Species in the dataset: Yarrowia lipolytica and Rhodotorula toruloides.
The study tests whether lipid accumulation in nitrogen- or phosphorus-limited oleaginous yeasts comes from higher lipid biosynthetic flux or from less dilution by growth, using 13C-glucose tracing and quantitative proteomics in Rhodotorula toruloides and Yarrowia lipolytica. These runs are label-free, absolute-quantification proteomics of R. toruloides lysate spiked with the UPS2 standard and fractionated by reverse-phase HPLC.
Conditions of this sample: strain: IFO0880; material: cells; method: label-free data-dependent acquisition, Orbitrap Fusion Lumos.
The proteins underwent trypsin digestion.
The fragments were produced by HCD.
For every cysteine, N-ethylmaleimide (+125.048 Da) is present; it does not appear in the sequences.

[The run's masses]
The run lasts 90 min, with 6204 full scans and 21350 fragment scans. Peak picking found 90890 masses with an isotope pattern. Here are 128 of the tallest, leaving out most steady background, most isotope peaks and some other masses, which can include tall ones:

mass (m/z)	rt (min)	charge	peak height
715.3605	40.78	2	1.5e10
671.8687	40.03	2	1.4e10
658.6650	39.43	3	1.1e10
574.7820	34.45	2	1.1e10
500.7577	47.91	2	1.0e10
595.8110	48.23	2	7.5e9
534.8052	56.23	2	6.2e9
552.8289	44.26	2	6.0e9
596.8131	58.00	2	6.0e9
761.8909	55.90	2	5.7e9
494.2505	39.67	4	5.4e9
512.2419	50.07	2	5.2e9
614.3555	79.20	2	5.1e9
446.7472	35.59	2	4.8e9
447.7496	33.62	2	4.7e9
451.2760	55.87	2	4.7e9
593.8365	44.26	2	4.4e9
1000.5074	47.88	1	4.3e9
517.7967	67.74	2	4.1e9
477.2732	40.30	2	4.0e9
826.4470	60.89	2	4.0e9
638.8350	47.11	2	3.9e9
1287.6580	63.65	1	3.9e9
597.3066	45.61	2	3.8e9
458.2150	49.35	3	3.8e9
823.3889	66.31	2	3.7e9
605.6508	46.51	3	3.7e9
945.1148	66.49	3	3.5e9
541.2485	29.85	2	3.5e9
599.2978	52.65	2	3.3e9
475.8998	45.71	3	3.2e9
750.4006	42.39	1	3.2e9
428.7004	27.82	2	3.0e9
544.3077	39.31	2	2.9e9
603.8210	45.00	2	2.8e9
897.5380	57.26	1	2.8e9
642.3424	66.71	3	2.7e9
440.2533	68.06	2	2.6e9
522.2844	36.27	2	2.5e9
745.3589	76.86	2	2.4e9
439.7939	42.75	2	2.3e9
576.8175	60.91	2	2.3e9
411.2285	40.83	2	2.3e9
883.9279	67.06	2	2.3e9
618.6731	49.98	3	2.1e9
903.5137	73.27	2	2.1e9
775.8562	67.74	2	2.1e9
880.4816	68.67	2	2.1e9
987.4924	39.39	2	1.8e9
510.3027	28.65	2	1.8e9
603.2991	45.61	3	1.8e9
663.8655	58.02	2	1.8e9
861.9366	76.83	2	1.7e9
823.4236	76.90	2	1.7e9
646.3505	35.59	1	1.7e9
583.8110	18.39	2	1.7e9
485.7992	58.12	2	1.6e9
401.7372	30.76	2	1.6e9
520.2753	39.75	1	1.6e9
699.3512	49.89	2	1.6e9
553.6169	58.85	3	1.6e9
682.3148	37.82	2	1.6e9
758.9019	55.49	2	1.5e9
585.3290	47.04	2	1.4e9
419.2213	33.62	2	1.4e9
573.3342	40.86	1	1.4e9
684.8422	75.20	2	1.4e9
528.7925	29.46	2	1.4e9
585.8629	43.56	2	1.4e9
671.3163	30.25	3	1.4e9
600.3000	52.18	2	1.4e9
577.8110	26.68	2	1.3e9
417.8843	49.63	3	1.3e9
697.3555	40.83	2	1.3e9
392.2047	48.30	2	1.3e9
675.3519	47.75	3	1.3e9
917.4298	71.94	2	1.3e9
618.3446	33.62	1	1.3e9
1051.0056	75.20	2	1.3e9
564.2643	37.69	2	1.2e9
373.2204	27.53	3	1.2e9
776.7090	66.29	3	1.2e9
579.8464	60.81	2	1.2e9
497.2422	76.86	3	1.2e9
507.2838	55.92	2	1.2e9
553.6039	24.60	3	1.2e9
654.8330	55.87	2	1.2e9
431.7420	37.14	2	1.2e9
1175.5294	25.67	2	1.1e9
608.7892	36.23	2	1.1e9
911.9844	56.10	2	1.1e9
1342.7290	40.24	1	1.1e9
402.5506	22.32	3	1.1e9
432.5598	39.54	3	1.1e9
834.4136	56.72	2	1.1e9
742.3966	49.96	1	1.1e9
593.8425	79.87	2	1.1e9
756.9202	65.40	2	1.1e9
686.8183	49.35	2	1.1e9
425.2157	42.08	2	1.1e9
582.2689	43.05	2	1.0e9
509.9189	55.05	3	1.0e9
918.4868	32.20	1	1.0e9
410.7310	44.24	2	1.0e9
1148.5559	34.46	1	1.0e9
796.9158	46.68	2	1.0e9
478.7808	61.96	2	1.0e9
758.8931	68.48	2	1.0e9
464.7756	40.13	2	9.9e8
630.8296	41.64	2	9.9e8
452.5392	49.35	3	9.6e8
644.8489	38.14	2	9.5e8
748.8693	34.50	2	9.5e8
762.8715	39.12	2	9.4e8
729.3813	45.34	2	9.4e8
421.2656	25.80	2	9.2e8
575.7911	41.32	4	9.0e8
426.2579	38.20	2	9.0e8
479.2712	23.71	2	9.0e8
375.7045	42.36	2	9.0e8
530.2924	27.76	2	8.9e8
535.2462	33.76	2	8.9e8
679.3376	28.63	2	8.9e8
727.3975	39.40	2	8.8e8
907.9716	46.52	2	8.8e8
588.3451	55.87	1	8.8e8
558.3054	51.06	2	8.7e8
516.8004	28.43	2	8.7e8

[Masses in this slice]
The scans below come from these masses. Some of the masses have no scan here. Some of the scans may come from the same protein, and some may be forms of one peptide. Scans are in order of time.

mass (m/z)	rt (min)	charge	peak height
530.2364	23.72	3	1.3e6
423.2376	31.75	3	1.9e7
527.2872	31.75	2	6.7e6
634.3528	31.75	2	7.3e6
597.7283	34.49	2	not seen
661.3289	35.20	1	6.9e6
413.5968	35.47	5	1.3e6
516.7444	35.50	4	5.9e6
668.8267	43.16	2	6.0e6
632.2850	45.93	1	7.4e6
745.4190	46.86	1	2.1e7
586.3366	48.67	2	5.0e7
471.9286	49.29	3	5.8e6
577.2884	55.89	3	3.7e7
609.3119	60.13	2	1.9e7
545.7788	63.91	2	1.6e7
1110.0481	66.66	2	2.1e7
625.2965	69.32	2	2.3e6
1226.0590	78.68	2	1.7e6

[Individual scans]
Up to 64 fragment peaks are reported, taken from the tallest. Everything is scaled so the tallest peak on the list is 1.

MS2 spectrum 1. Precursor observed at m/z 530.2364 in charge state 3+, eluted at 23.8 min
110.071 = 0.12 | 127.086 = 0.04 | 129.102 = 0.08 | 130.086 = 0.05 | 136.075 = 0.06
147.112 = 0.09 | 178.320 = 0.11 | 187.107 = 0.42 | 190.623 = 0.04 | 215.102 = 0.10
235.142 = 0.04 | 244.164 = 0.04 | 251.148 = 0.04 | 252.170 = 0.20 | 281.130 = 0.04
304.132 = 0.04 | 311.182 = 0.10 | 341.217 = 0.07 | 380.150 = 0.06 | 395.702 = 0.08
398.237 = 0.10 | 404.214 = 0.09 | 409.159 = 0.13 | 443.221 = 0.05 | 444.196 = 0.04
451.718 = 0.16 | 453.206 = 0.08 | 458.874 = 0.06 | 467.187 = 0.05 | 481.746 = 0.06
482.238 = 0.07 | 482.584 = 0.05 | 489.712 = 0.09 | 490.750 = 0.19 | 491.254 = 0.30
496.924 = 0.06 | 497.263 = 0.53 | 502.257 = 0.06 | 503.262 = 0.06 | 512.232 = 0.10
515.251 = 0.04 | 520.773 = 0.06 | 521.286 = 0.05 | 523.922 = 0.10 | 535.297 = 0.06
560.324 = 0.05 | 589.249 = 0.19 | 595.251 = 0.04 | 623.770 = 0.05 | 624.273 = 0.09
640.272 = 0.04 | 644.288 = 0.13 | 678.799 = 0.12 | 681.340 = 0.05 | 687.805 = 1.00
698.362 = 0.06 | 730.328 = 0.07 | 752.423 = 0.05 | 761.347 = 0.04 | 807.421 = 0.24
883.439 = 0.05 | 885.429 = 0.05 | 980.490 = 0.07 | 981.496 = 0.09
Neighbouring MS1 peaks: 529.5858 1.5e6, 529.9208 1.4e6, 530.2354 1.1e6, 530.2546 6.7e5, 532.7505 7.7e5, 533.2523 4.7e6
Identified fragments: nothing assigned
ID: no reliable match

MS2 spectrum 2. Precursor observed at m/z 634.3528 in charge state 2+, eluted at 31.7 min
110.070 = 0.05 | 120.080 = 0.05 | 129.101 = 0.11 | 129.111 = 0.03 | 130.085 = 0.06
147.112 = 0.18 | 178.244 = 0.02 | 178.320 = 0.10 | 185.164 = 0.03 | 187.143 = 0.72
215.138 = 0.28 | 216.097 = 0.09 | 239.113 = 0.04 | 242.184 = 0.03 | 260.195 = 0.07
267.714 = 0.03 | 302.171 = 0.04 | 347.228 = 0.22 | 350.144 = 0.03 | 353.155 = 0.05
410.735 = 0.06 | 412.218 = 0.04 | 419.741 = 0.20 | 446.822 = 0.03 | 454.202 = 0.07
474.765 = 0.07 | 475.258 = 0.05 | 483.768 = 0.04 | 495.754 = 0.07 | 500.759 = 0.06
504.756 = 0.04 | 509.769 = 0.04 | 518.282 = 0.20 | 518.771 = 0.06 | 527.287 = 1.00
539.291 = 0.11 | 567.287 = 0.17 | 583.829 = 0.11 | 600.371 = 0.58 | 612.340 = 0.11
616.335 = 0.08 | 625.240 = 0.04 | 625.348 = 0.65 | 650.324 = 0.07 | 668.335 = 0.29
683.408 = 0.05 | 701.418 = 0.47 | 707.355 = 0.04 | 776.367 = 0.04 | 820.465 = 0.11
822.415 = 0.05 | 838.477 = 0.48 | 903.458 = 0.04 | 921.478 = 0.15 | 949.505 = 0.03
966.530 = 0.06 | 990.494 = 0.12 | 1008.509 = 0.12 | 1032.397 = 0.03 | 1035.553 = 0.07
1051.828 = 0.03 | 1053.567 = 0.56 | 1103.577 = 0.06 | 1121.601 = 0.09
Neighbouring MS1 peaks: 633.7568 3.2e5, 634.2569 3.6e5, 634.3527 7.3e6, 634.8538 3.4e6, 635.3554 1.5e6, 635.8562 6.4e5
Identified fragments: 147.112 (y1), 260.195 (y2), 347.228 (y3), 600.371 (y6), 701.418 (y7), 838.477 (y8), 419.741 (y8(2+)), 966.530 (y9), 483.768 (y9(2+)), 1053.567 (y10), 527.287 (y10(2+)), 583.829 (y11(2+)), 215.138 (b2), 302.171 (b3), 567.287 (b5), 668.335 (b6), 822.415 (b8), 921.478 (b9), 1008.509 (b10), 504.756 (b10(2+)), 1121.601 (b11), 129.101 (y1-H2O), 130.085 (y1-NH3), 242.184 (y2-H2O), 683.408 (y7-H2O), 820.465 (y8-H2O), 410.735 (y8-H2O(2+)), 949.505 (y9-NH3), 474.765 (y9-H2O(2+)), 475.258 (y9-NH3(2+)), 1035.553 (y10-H2O), 518.282 (y10-H2O(2+)), 518.771 (y10-NH3(2+)), 412.218 (b4-H2O), 650.324 (b6-H2O), 903.458 (b9-H2O), 990.494 (b10-H2O), 495.754 (b10-H2O(2+)), 1103.577 (b11-H2O), 187.143 (a2), 539.291 (a5), 625.348 (prec-H2O(2+)), 216.097 (int. SQ), 239.113 (int. HT), 353.155 (int. SQH), 454.202 (int. SQHT), 110.070 (imm. H)
ID: TISQHTPGVSLK, 0.99

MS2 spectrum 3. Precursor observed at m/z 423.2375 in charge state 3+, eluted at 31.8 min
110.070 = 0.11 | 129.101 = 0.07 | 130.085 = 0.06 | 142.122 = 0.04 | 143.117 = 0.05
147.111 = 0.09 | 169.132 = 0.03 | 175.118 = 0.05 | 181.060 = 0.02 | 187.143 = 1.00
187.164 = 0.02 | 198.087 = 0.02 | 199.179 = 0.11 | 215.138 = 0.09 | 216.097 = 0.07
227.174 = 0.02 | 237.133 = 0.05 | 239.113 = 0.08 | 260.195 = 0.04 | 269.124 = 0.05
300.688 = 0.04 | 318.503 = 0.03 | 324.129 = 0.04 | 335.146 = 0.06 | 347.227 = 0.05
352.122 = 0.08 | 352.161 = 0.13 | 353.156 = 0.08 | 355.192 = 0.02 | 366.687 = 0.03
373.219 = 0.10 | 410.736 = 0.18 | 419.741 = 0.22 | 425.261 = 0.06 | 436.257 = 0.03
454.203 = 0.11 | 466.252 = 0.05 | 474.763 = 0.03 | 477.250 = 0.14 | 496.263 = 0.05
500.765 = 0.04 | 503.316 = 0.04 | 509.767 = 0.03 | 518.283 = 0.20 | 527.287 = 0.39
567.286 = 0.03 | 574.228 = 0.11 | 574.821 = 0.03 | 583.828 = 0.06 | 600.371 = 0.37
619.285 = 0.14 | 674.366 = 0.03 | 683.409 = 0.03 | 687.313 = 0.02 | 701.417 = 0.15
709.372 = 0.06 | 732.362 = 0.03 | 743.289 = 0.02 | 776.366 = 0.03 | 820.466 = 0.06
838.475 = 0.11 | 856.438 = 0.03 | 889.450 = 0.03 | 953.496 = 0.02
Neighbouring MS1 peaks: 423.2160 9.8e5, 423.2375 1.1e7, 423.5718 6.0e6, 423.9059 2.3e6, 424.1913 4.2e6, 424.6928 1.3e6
The same neutral mass as scan 2, at another charge and at about the same time. The peaks in common include scan 2's y2, y3, y6, y7, y8, y8(2+), y10(2+) and y11(2+).
Identified fragments: 147.111 (y1), 260.195 (y2), 347.227 (y3), 503.316 (y5), 600.371 (y6), 300.688 (y6(2+)), 701.417 (y7), 838.475 (y8), 419.741 (y8(2+)), 527.287 (y10(2+)), 583.828 (y11(2+)), 215.138 (b2), 567.286 (b5), 129.101 (y1-H2O), 130.085 (y1-NH3), 683.409 (y7-H2O), 820.466 (y8-H2O), 410.736 (y8-H2O(2+)), 474.763 (y9-H2O(2+)), 518.283 (y10-H2O(2+)), 574.821 (y11-H2O(2+)), 187.143 (a2), 198.087 (int. SQ-H2O), 216.097 (int. SQ), 239.113 (int. HT), 335.146 (int. SQH-H2O), 353.156 (int. SQH), 454.203 (int. SQHT), 110.070 (imm. H)
ID: TISQHTPGVSLK, 0.99
Probably mixed in: ANGAPFNVHSPR [z=3] - 175.118 (y1), 496.263 (y4), 709.372 (y6), 856.438 (y7), 953.496 (y8)

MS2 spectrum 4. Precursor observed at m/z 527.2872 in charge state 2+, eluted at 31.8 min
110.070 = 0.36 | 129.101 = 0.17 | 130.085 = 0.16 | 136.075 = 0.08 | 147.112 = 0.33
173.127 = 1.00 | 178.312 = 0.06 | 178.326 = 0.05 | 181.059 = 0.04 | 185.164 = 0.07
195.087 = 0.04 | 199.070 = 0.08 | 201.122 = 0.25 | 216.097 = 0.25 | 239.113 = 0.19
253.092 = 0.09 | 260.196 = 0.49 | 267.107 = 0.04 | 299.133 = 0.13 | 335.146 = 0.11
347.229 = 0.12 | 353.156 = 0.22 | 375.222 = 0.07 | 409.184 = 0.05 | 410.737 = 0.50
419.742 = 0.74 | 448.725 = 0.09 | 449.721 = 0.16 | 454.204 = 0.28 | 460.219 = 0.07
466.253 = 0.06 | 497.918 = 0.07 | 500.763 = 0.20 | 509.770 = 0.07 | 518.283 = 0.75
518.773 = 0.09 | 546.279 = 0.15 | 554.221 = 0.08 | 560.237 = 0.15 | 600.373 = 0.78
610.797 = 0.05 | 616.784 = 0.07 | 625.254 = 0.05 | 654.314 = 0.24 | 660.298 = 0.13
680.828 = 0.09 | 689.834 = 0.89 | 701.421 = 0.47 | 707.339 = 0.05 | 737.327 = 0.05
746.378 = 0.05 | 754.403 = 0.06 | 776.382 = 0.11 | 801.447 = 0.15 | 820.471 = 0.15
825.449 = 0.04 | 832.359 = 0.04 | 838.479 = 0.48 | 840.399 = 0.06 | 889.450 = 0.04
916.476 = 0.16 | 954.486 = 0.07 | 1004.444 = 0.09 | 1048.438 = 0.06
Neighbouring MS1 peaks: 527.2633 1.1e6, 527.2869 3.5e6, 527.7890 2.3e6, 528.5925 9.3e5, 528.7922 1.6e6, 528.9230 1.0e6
Against scan 3, this peptide measures about 214.13 Da lighter. The two peak together, so the shorter may have broken off the longer in the ion source. Recurring here: that scan's y1, y2, y3, y6, y7, y8 and y8(2+). Moved by the same mass: scan 3's b5 to 353.156 (b3 here).
Identified fragments: 147.112 (y1), 260.196 (y2), 347.229 (y3), 600.373 (y6), 701.421 (y7), 838.479 (y8), 419.742 (y8(2+)), 216.097 (b2), 353.156 (b3), 454.204 (b4), 707.339 (b7), 129.101 (y1-H2O), 130.085 (y1-NH3), 820.471 (y8-H2O), 410.737 (y8-H2O(2+)), 199.070 (b2-NH3), 335.146 (b3-H2O), 889.450 (b9-H2O), 518.283 (prec-H2O(2+)), 518.773 (prec-NH3(2+)), 173.127 (int. SL-CO), 201.122 (int. SL), 239.113 (int. HT), 110.070 (imm. H)
ID: SQHTPGVSLK, 0.99

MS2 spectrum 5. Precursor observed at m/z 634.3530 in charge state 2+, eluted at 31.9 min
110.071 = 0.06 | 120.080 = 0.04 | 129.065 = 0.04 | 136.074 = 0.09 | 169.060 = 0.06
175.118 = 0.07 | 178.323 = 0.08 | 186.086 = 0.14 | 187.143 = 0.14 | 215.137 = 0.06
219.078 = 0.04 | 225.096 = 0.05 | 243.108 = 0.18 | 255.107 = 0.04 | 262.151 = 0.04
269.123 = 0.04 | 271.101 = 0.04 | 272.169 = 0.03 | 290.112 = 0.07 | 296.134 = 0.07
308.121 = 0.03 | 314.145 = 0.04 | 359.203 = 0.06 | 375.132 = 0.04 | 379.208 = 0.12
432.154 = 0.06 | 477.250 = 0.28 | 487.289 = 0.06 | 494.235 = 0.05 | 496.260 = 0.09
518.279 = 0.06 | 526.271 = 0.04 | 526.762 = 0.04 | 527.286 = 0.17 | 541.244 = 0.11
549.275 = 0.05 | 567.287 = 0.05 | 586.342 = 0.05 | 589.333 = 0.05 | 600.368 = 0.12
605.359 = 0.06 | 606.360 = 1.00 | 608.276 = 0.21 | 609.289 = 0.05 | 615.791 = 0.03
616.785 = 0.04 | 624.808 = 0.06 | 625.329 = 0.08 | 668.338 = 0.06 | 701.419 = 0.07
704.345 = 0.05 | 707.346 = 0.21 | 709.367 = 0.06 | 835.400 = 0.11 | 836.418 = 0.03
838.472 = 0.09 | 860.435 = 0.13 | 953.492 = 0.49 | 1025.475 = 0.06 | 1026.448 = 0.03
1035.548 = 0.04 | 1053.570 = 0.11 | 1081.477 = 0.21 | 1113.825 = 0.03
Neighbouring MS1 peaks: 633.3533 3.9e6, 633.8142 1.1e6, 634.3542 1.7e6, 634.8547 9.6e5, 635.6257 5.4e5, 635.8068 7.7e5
Same precursor as scan 2 and at about the same time. Recurring here: scan 2's b2, b5, b6, y6, y7, y8, y10 and y10(2+).
Identified fragments: 600.368 (y6), 701.419 (y7), 838.472 (y8), 1053.570 (y10), 527.286 (y10(2+)), 215.137 (b2), 567.287 (b5), 668.338 (b6), 1035.548 (y10-H2O), 518.279 (y10-H2O(2+)), 549.275 (b5-H2O), 187.143 (a2), 110.071 (imm. H)
ID: TISQHTPGVSLK, 0.90

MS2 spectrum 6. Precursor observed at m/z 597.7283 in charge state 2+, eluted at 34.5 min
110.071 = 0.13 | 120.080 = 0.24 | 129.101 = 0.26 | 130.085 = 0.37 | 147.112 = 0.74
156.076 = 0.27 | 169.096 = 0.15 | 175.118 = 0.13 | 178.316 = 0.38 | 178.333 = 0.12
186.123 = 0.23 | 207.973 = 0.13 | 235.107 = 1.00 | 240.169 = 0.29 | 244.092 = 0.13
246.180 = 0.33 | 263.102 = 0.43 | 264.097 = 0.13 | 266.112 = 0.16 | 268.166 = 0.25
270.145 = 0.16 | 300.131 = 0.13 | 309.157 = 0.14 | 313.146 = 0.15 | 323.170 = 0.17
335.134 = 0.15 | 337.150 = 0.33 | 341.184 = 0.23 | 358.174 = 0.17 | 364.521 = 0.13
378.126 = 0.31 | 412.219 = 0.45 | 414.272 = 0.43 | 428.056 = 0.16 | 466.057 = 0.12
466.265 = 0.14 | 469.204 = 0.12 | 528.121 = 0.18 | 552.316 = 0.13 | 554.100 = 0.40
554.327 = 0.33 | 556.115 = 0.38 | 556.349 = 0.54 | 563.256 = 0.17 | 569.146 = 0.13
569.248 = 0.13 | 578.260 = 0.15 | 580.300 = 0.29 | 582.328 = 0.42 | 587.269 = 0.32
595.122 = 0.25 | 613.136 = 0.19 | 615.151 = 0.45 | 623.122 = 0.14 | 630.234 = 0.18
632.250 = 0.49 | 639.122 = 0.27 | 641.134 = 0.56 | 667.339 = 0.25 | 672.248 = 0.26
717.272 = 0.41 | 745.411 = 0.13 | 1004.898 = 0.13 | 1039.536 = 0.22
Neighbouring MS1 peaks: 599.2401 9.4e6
Identified fragments: nothing assigned
ID: none found

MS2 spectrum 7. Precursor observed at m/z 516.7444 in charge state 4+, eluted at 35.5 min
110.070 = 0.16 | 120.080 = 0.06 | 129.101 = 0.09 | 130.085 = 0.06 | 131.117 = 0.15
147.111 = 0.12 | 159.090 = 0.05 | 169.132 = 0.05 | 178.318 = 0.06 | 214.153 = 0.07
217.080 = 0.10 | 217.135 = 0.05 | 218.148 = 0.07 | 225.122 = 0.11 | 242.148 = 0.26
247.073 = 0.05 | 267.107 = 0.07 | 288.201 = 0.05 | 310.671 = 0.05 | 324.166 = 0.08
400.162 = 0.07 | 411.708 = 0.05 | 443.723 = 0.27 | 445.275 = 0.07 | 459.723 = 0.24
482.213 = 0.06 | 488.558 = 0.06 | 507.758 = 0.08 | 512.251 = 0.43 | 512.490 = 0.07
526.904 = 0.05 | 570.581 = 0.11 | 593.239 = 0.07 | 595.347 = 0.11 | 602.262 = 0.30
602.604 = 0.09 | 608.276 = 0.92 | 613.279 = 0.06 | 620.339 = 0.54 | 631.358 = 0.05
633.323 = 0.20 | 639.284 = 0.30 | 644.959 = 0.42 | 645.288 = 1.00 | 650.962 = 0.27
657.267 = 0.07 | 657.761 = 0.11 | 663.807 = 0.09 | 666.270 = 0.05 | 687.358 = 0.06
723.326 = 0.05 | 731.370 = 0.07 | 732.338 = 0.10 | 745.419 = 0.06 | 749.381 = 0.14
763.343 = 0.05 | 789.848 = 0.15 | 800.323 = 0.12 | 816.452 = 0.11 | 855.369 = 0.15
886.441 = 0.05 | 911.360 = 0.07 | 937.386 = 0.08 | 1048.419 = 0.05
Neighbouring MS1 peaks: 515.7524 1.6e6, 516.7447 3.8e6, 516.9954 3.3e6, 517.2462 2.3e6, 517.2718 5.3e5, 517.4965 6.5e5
Identified fragments: 147.111 (y1), 218.148 (y2), 620.339 (y6), 310.671 (y6(2+)), 749.381 (y7), 886.441 (y8), 443.723 (y8(2+)), 512.251 (y9(2+)), 613.279 (y11(2+)), 663.807 (y12(2+)), 732.338 (y13(2+)), 488.558 (y13(3+)), 789.848 (y14(2+)), 526.904 (y14(3+)), 855.369 (y15(2+)), 570.581 (y15(3+)), 608.276 (y16(3+)), 650.962 (y17(3+)), 242.148 (b2), 482.213 (b12(3+)), 129.101 (y1-H2O), 130.085 (y1-NH3), 731.370 (y7-H2O), 723.326 (y13-H2O(2+)), 225.122 (b2-NH3), 214.153 (a2), 512.490 (prec-NH3(4+)), 247.073 (int. MD), 267.107 (int. HE), 110.070 (imm. H), 120.080 (imm. F)
ID: IQLMDHTSDHHEPGTFAK, 0.99

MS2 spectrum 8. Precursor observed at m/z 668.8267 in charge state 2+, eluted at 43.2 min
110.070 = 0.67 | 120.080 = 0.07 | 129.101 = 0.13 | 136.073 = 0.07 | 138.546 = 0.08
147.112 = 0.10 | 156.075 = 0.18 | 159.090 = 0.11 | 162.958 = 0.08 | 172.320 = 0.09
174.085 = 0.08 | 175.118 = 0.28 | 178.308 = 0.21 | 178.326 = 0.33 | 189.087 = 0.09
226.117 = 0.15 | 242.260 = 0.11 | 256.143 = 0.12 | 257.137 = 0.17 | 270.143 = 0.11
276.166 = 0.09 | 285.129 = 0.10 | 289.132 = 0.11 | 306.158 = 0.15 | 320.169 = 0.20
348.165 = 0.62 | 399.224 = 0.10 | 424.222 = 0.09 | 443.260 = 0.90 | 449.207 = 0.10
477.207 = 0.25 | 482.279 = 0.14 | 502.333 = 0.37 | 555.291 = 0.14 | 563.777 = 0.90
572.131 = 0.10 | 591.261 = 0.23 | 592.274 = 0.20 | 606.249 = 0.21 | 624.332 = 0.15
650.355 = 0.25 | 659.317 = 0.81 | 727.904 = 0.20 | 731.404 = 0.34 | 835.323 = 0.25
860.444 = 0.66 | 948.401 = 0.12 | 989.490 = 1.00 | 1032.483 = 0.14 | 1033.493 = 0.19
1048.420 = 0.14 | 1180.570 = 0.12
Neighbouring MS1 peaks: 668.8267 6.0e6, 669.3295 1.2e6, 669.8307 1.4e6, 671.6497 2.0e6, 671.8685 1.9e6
Identified fragments: 175.118 (y1), 276.166 (y2), 502.333 (y4), 731.404 (y6), 860.444 (y7), 989.490 (y8), 563.777 (y9(2+)), 348.165 (b3), 477.207 (b4), 606.249 (b5), 835.323 (b7), 948.401 (b8), 320.169 (a3), 110.070 (imm. H)
ID: (pyro)-QVHEENDLLTR, 0.99

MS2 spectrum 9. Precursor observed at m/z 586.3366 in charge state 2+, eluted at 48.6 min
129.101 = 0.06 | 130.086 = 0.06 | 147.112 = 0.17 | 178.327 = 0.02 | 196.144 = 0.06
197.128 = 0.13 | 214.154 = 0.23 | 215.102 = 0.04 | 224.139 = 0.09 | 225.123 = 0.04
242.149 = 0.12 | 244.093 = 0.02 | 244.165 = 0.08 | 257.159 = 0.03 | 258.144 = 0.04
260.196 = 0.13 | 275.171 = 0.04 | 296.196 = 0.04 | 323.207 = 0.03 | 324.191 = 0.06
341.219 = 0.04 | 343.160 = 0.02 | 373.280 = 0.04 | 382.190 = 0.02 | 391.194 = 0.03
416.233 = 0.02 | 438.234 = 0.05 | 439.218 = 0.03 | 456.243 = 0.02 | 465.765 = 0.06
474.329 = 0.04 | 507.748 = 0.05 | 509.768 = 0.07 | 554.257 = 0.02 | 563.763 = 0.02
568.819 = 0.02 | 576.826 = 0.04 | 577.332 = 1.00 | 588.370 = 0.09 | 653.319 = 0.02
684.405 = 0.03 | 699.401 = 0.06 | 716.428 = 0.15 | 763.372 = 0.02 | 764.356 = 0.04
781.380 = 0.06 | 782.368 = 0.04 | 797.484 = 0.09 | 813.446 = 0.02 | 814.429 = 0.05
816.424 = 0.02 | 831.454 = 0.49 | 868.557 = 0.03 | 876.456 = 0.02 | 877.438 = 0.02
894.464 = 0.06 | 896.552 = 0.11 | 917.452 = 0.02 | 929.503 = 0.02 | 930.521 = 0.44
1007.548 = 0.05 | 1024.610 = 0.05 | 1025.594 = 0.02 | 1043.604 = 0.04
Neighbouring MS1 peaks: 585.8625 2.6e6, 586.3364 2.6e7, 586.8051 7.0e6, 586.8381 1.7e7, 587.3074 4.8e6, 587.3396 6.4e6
Identified fragments: 147.112 (y1), 260.196 (y2), 373.280 (y3), 474.329 (y4), 588.370 (y5), 716.428 (y6), 831.454 (y7), 416.233 (y7(2+)), 930.521 (y8), 465.765 (y8(2+)), 1043.604 (y9), 242.149 (b2), 341.219 (b3), 456.243 (b4), 129.101 (y1-H2O), 130.086 (y1-NH3), 699.401 (y6-NH3), 813.446 (y7-H2O), 814.429 (y7-NH3), 1025.594 (y9-H2O), 224.139 (b2-H2O), 225.123 (b2-NH3), 323.207 (b3-H2O), 324.191 (b3-NH3), 438.234 (b4-H2O), 439.218 (b4-NH3), 781.380 (b7-H2O), 782.368 (b7-NH3), 894.464 (b8-H2O), 1007.548 (b9-H2O), 214.154 (a2), 577.332 (prec-H2O(2+)), 215.102 (int. VD), 244.093 (int. DQ), 343.160 (int. VDQ)
ID: QLVDQNTILK, 0.99

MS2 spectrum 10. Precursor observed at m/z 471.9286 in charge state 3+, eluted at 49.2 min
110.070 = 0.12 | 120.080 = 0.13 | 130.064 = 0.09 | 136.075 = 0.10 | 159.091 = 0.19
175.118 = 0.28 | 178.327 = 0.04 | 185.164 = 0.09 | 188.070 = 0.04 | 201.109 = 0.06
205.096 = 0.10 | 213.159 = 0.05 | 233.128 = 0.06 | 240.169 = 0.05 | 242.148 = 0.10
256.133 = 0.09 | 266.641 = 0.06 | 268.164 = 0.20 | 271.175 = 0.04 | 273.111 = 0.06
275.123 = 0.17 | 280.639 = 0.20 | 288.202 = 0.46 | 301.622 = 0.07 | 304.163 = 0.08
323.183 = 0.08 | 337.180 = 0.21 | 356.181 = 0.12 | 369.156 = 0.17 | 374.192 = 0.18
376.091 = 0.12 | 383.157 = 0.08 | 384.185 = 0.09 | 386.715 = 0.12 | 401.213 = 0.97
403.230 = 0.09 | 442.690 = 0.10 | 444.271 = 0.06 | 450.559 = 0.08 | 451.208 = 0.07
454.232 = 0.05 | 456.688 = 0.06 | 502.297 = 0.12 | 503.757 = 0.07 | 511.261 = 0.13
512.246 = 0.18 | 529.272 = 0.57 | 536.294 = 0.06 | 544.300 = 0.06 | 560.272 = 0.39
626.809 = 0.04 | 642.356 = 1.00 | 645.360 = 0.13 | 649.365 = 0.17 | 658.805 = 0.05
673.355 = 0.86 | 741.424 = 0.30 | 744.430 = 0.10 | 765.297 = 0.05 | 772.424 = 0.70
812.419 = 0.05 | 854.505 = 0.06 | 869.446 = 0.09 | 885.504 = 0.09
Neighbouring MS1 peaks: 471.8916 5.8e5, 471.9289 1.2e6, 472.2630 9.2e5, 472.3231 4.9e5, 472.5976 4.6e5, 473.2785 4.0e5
Identified fragments: 175.118 (y1), 304.163 (y2), 401.213 (y3), 201.109 (y3(2+)), 529.272 (y4), 642.356 (y5), 741.424 (y6), 854.505 (y7), 275.123 (b2), 374.192 (b3), 560.272 (b4), 280.639 (b4(2+)), 673.355 (b5), 337.180 (b5(2+)), 772.424 (b6), 386.715 (b6(2+)), 885.504 (b7), 384.185 (y3-NH3), 511.261 (y4-H2O), 512.246 (y4-NH3), 256.133 (y4-H2O(2+)), 356.181 (b3-H2O), 645.360 (a5), 744.430 (a6), 185.164 (int. LV-CO), 213.159 (int. LV), 242.148 (int. IQ), 536.294 (int. HVWL), 110.070 (imm. H), 159.091 (imm. W)
ID: HHVWLVIQPER, 0.99

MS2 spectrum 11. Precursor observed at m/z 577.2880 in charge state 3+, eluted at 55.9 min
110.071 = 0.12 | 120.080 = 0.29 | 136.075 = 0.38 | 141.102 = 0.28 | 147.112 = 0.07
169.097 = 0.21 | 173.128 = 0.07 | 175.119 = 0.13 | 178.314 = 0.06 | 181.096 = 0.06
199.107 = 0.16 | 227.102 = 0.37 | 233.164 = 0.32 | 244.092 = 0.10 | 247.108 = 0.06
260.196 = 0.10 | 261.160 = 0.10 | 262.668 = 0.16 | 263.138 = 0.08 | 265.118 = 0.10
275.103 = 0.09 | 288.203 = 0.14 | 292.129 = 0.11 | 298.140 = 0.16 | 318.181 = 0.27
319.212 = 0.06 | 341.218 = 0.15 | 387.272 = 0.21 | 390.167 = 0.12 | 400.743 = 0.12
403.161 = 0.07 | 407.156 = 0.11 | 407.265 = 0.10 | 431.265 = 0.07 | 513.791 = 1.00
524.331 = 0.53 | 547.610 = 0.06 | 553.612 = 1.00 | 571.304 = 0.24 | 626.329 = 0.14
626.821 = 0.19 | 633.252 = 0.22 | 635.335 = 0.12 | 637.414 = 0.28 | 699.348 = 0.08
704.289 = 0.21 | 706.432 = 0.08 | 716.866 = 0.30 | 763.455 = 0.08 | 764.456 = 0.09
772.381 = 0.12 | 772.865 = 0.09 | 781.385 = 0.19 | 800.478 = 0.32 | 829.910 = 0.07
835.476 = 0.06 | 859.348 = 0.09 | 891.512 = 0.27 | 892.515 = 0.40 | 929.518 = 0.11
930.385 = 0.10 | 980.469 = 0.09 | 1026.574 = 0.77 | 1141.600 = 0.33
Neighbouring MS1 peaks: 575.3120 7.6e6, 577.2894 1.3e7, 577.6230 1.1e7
Identified fragments: 175.119 (y1), 288.203 (y2), 387.272 (y3), 524.331 (y4), 262.668 (y4(2+)), 637.414 (y5), 319.212 (y5(2+)), 800.478 (y6), 400.743 (y6(2+)), 929.518 (y7), 1026.574 (y8), 513.791 (y8(2+)), 1141.600 (y9), 571.304 (y9(2+)), 635.335 (y10(2+)), 716.866 (y11(2+)), 781.385 (y12(2+)), 829.910 (y13(2+)), 553.612 (y13(3+)), 169.097 (b2), 298.140 (b3), 704.289 (b6), 930.385 (b8), 626.329 (y10-H2O(2+)), 626.821 (y10-NH3(2+)), 772.381 (y12-H2O(2+)), 772.865 (y12-NH3(2+)), 141.102 (a2), 199.107 (int. PE-CO), 227.102 (int. PE), 244.092 (int. QD), 292.129 (int. YQ), 390.167 (int. PEY), 407.156 (int. YQD), 633.252 (int. PEYQD), 110.071 (imm. H), 136.075 (imm. Y)
ID: APEYQDPEYLHVLR, 0.99

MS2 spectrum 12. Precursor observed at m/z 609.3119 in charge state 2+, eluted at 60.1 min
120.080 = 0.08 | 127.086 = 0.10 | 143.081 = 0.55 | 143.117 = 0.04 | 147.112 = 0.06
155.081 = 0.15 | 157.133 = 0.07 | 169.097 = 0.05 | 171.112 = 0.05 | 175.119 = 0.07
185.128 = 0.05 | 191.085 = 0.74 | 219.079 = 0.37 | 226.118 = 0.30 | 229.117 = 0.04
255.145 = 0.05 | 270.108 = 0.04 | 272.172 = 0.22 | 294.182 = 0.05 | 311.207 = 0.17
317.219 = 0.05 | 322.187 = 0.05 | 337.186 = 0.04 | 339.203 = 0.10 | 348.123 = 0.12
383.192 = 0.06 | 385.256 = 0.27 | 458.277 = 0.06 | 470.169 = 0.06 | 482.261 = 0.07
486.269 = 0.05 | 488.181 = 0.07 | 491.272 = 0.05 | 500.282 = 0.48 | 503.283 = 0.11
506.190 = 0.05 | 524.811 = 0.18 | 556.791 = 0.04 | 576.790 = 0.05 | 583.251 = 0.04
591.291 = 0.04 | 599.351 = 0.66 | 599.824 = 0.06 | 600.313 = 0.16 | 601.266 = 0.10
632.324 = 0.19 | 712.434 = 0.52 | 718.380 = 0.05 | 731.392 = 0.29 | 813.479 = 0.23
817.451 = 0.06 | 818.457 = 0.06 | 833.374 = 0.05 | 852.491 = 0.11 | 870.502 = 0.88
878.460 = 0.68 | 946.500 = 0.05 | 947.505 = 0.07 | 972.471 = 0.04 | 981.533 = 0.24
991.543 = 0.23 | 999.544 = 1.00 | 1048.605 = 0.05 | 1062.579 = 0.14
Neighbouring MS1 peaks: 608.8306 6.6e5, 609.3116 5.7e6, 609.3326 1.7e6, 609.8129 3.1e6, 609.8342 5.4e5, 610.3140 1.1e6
Identified fragments: 175.119 (y1), 272.172 (y2), 385.256 (y3), 500.282 (y4), 599.351 (y5), 712.434 (y6), 813.479 (y7), 870.502 (y8), 999.544 (y9), 219.079 (b2), 348.123 (b3), 506.190 (b5), 833.374 (b8), 255.145 (y2-NH3), 852.491 (y8-H2O), 981.533 (y9-H2O), 491.272 (y9-H2O(2+)), 556.791 (y10-H2O(2+)), 488.181 (b5-H2O), 601.266 (b6-H2O), 191.085 (a2), 600.313 (prec-H2O(2+)), 229.117 (int. DL)
ID: SMEGTLVDLPR, 0.99

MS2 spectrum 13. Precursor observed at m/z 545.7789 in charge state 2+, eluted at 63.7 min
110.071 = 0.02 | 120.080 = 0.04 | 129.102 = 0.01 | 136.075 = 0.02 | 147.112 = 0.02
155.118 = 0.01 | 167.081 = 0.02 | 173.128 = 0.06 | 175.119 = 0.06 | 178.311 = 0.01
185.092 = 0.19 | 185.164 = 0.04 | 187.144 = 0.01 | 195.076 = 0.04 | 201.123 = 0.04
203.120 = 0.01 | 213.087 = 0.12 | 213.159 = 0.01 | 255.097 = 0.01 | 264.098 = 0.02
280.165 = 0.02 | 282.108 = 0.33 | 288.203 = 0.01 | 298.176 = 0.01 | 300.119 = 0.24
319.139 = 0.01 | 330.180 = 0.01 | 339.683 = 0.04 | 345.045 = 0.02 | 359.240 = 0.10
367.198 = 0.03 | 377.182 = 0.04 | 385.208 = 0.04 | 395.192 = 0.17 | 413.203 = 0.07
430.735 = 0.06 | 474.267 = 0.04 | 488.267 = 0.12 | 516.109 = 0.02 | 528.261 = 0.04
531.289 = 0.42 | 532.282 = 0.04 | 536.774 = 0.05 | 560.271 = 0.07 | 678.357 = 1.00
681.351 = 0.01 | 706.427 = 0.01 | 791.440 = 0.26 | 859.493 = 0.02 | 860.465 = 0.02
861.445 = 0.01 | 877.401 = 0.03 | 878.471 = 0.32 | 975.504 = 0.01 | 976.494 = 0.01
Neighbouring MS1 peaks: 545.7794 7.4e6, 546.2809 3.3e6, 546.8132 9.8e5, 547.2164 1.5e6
Identified fragments: 175.119 (y1), 288.203 (y2), 359.240 (y3), 474.267 (y4), 531.289 (y5), 678.357 (y6), 339.683 (y6(2+)), 791.440 (y7), 878.471 (y8), 488.267 (y9(2+)), 213.087 (b2), 300.119 (b3), 413.203 (b4), 560.271 (b5), 860.465 (y8-H2O), 861.445 (y8-NH3), 430.735 (y8-H2O(2+)), 195.076 (b2-H2O), 282.108 (b3-H2O), 395.192 (b4-H2O), 185.092 (a2), 385.208 (a4), 536.774 (prec-H2O(2+)), 173.128 (int. SL-CO), 201.123 (int. SL), 280.165 (int. PSL-H2O), 298.176 (int. PSL), 120.080 (imm. F)
ID: DPSLFGDAIR, 0.99

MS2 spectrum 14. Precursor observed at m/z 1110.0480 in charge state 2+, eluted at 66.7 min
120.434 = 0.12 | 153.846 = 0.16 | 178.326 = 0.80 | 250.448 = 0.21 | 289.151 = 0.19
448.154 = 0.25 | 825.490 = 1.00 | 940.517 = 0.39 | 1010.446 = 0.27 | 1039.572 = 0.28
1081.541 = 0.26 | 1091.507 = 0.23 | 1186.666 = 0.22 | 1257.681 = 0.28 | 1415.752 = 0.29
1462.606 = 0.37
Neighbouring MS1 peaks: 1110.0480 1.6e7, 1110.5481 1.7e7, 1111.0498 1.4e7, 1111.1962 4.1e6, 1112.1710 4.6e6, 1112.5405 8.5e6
Identified fragments: 825.490 (y7), 940.517 (y8), 1039.572 (y9), 1186.666 (y10), 1257.681 (y11), 1415.752 (y13)
ID: TEVGNESSSAAFVDPQAQLLR, 0.90

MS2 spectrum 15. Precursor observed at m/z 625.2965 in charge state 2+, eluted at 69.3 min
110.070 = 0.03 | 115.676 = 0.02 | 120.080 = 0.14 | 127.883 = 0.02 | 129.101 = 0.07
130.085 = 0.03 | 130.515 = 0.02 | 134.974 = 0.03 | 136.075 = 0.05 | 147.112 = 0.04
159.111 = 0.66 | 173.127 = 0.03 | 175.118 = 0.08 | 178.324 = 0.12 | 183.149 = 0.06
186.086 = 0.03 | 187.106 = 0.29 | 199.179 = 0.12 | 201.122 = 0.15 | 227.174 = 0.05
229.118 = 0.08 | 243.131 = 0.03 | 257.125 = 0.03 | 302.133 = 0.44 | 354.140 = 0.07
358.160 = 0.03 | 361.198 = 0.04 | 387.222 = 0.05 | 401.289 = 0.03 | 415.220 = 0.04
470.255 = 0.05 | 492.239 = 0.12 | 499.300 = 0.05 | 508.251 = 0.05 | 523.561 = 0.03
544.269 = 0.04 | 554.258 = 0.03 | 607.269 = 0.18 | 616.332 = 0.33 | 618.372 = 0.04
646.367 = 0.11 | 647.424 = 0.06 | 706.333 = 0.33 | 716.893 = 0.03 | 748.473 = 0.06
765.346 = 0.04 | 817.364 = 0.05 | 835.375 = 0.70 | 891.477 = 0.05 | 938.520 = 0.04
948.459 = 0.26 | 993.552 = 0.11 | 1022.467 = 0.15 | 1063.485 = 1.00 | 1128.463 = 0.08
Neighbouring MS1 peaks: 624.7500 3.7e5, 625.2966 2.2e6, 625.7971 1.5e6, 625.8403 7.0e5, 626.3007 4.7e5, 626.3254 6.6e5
Identified fragments: 175.118 (y1), 361.198 (y2), 492.239 (y3), 607.269 (y4), 706.333 (y5), 835.375 (y6), 948.459 (y7), 1063.485 (y8), 187.106 (b2), 302.133 (b3), 415.220 (b4), 544.269 (b5), 817.364 (y6-H2O), 159.111 (a2), 387.222 (a4), 201.122 (int. DI-CO), 229.118 (int. DI), 243.131 (int. IE), 358.160 (int. DIE)
ID: SVDIEVDMWR, 0.99
Probably mixed in: QQGGMTFVILR [z=2] - 257.125 (b2), 401.289 (y3), 647.424 (y5), 748.473 (y6), 993.552 (y9)

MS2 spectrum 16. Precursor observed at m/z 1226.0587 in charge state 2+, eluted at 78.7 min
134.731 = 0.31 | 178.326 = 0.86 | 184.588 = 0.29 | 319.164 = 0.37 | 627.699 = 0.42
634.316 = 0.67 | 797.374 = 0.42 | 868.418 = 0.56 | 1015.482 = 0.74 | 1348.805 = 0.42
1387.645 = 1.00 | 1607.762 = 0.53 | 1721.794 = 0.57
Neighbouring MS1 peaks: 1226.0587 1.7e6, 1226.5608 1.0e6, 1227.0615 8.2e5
Identified fragments: 634.316 (y7), 797.374 (y8), 868.418 (y9), 1015.482 (y10), 1387.645 (y14), 1607.762 (y16), 1721.794 (y17)
ID: GIVDDVMNGYN(deam)GTVFAYGQTGSGK, 0.80

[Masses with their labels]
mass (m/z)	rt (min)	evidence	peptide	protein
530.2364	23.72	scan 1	unassigned	-
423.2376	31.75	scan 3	TISQHTPGVSLK	serine C-palmitoyltransferase (A0A0K3CLU2)
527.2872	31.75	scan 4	SQHTPGVSLK	serine C-palmitoyltransferase (A0A0K3CLU2)
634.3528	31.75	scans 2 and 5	TISQHTPGVSLK	serine C-palmitoyltransferase (A0A0K3CLU2)
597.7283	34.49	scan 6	unassigned	-
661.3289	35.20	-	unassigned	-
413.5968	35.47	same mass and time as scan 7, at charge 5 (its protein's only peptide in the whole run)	IQLMDHTSDHHEPGTFAK	BY PROTMAP: gi|472586953|gb|EMS24452.1| mitochondrial carrier protein [Rhodosporidium toruloides NP11] gi|647394863|emb|CDR36097.1| RHTO0S01e14202g1_1 [Rhodosporidium toruloides] (A0A0K3CKH7) (rests on one peptide)
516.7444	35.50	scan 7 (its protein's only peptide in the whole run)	IQLMDHTSDHHEPGTFAK	BY PROTMAP: gi|472586953|gb|EMS24452.1| mitochondrial carrier protein [Rhodosporidium toruloides NP11] gi|647394863|emb|CDR36097.1| RHTO0S01e14202g1_1 [Rhodosporidium toruloides] (A0A0K3CKH7) (rests on one peptide)
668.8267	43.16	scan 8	(pyro)-QVHEENDLLTR	Kinesin-like protein (A0A0K3C9B0)
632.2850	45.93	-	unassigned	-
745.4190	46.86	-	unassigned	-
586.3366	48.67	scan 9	QLVDQNTILK	Kinesin-like protein (A0A0K3C9B0)
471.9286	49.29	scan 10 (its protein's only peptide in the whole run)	HHVWLVIQPER	Sorting nexin MVP1 (A0A0K3CR68) (rests on one peptide)
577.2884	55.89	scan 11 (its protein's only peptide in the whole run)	APEYQDPEYLHVLR	RHTO0S08e02674g1_1 (A0A061B174) (rests on one peptide)
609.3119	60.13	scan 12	SMEGTLVDLPR	serine C-palmitoyltransferase (A0A0K3CLU2)
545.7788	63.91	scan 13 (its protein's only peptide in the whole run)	DPSLFGDAIR	ornithine decarboxylase (A0A511KRL7) (rests on one peptide)
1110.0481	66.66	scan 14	TEVGNESSSAAFVDPQAQLLR	Uncharacterized protein (A0A0K3CRV8)
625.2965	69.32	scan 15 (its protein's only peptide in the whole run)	SVDIEVDMWR	Cdk-related kinase 1 (A0A511K942) (rests on one peptide)
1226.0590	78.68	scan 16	GIVDDVMNGYN(deam)GTVFAYGQTGSGK (uncertain)	Kinesin-like protein (A0A0K3C9B0), if the peptide is right

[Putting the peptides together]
- Scans 2, 3, 4, 5 and 12: 3 peptides of serine C-palmitoyltransferase (FGENESH: predicted gene_10.103, A0A0K3CLU2). These scans cover residues 222-233 and 489-499 of its 747 residues.
- Scans 8 and 9: 2 peptides of Kinesin-like protein (FGENESH: predicted gene_3.616, A0A0K3C9B0). These scans cover residues 640-650 and 840-849 of its 951 residues. Scan 16 may belong here too.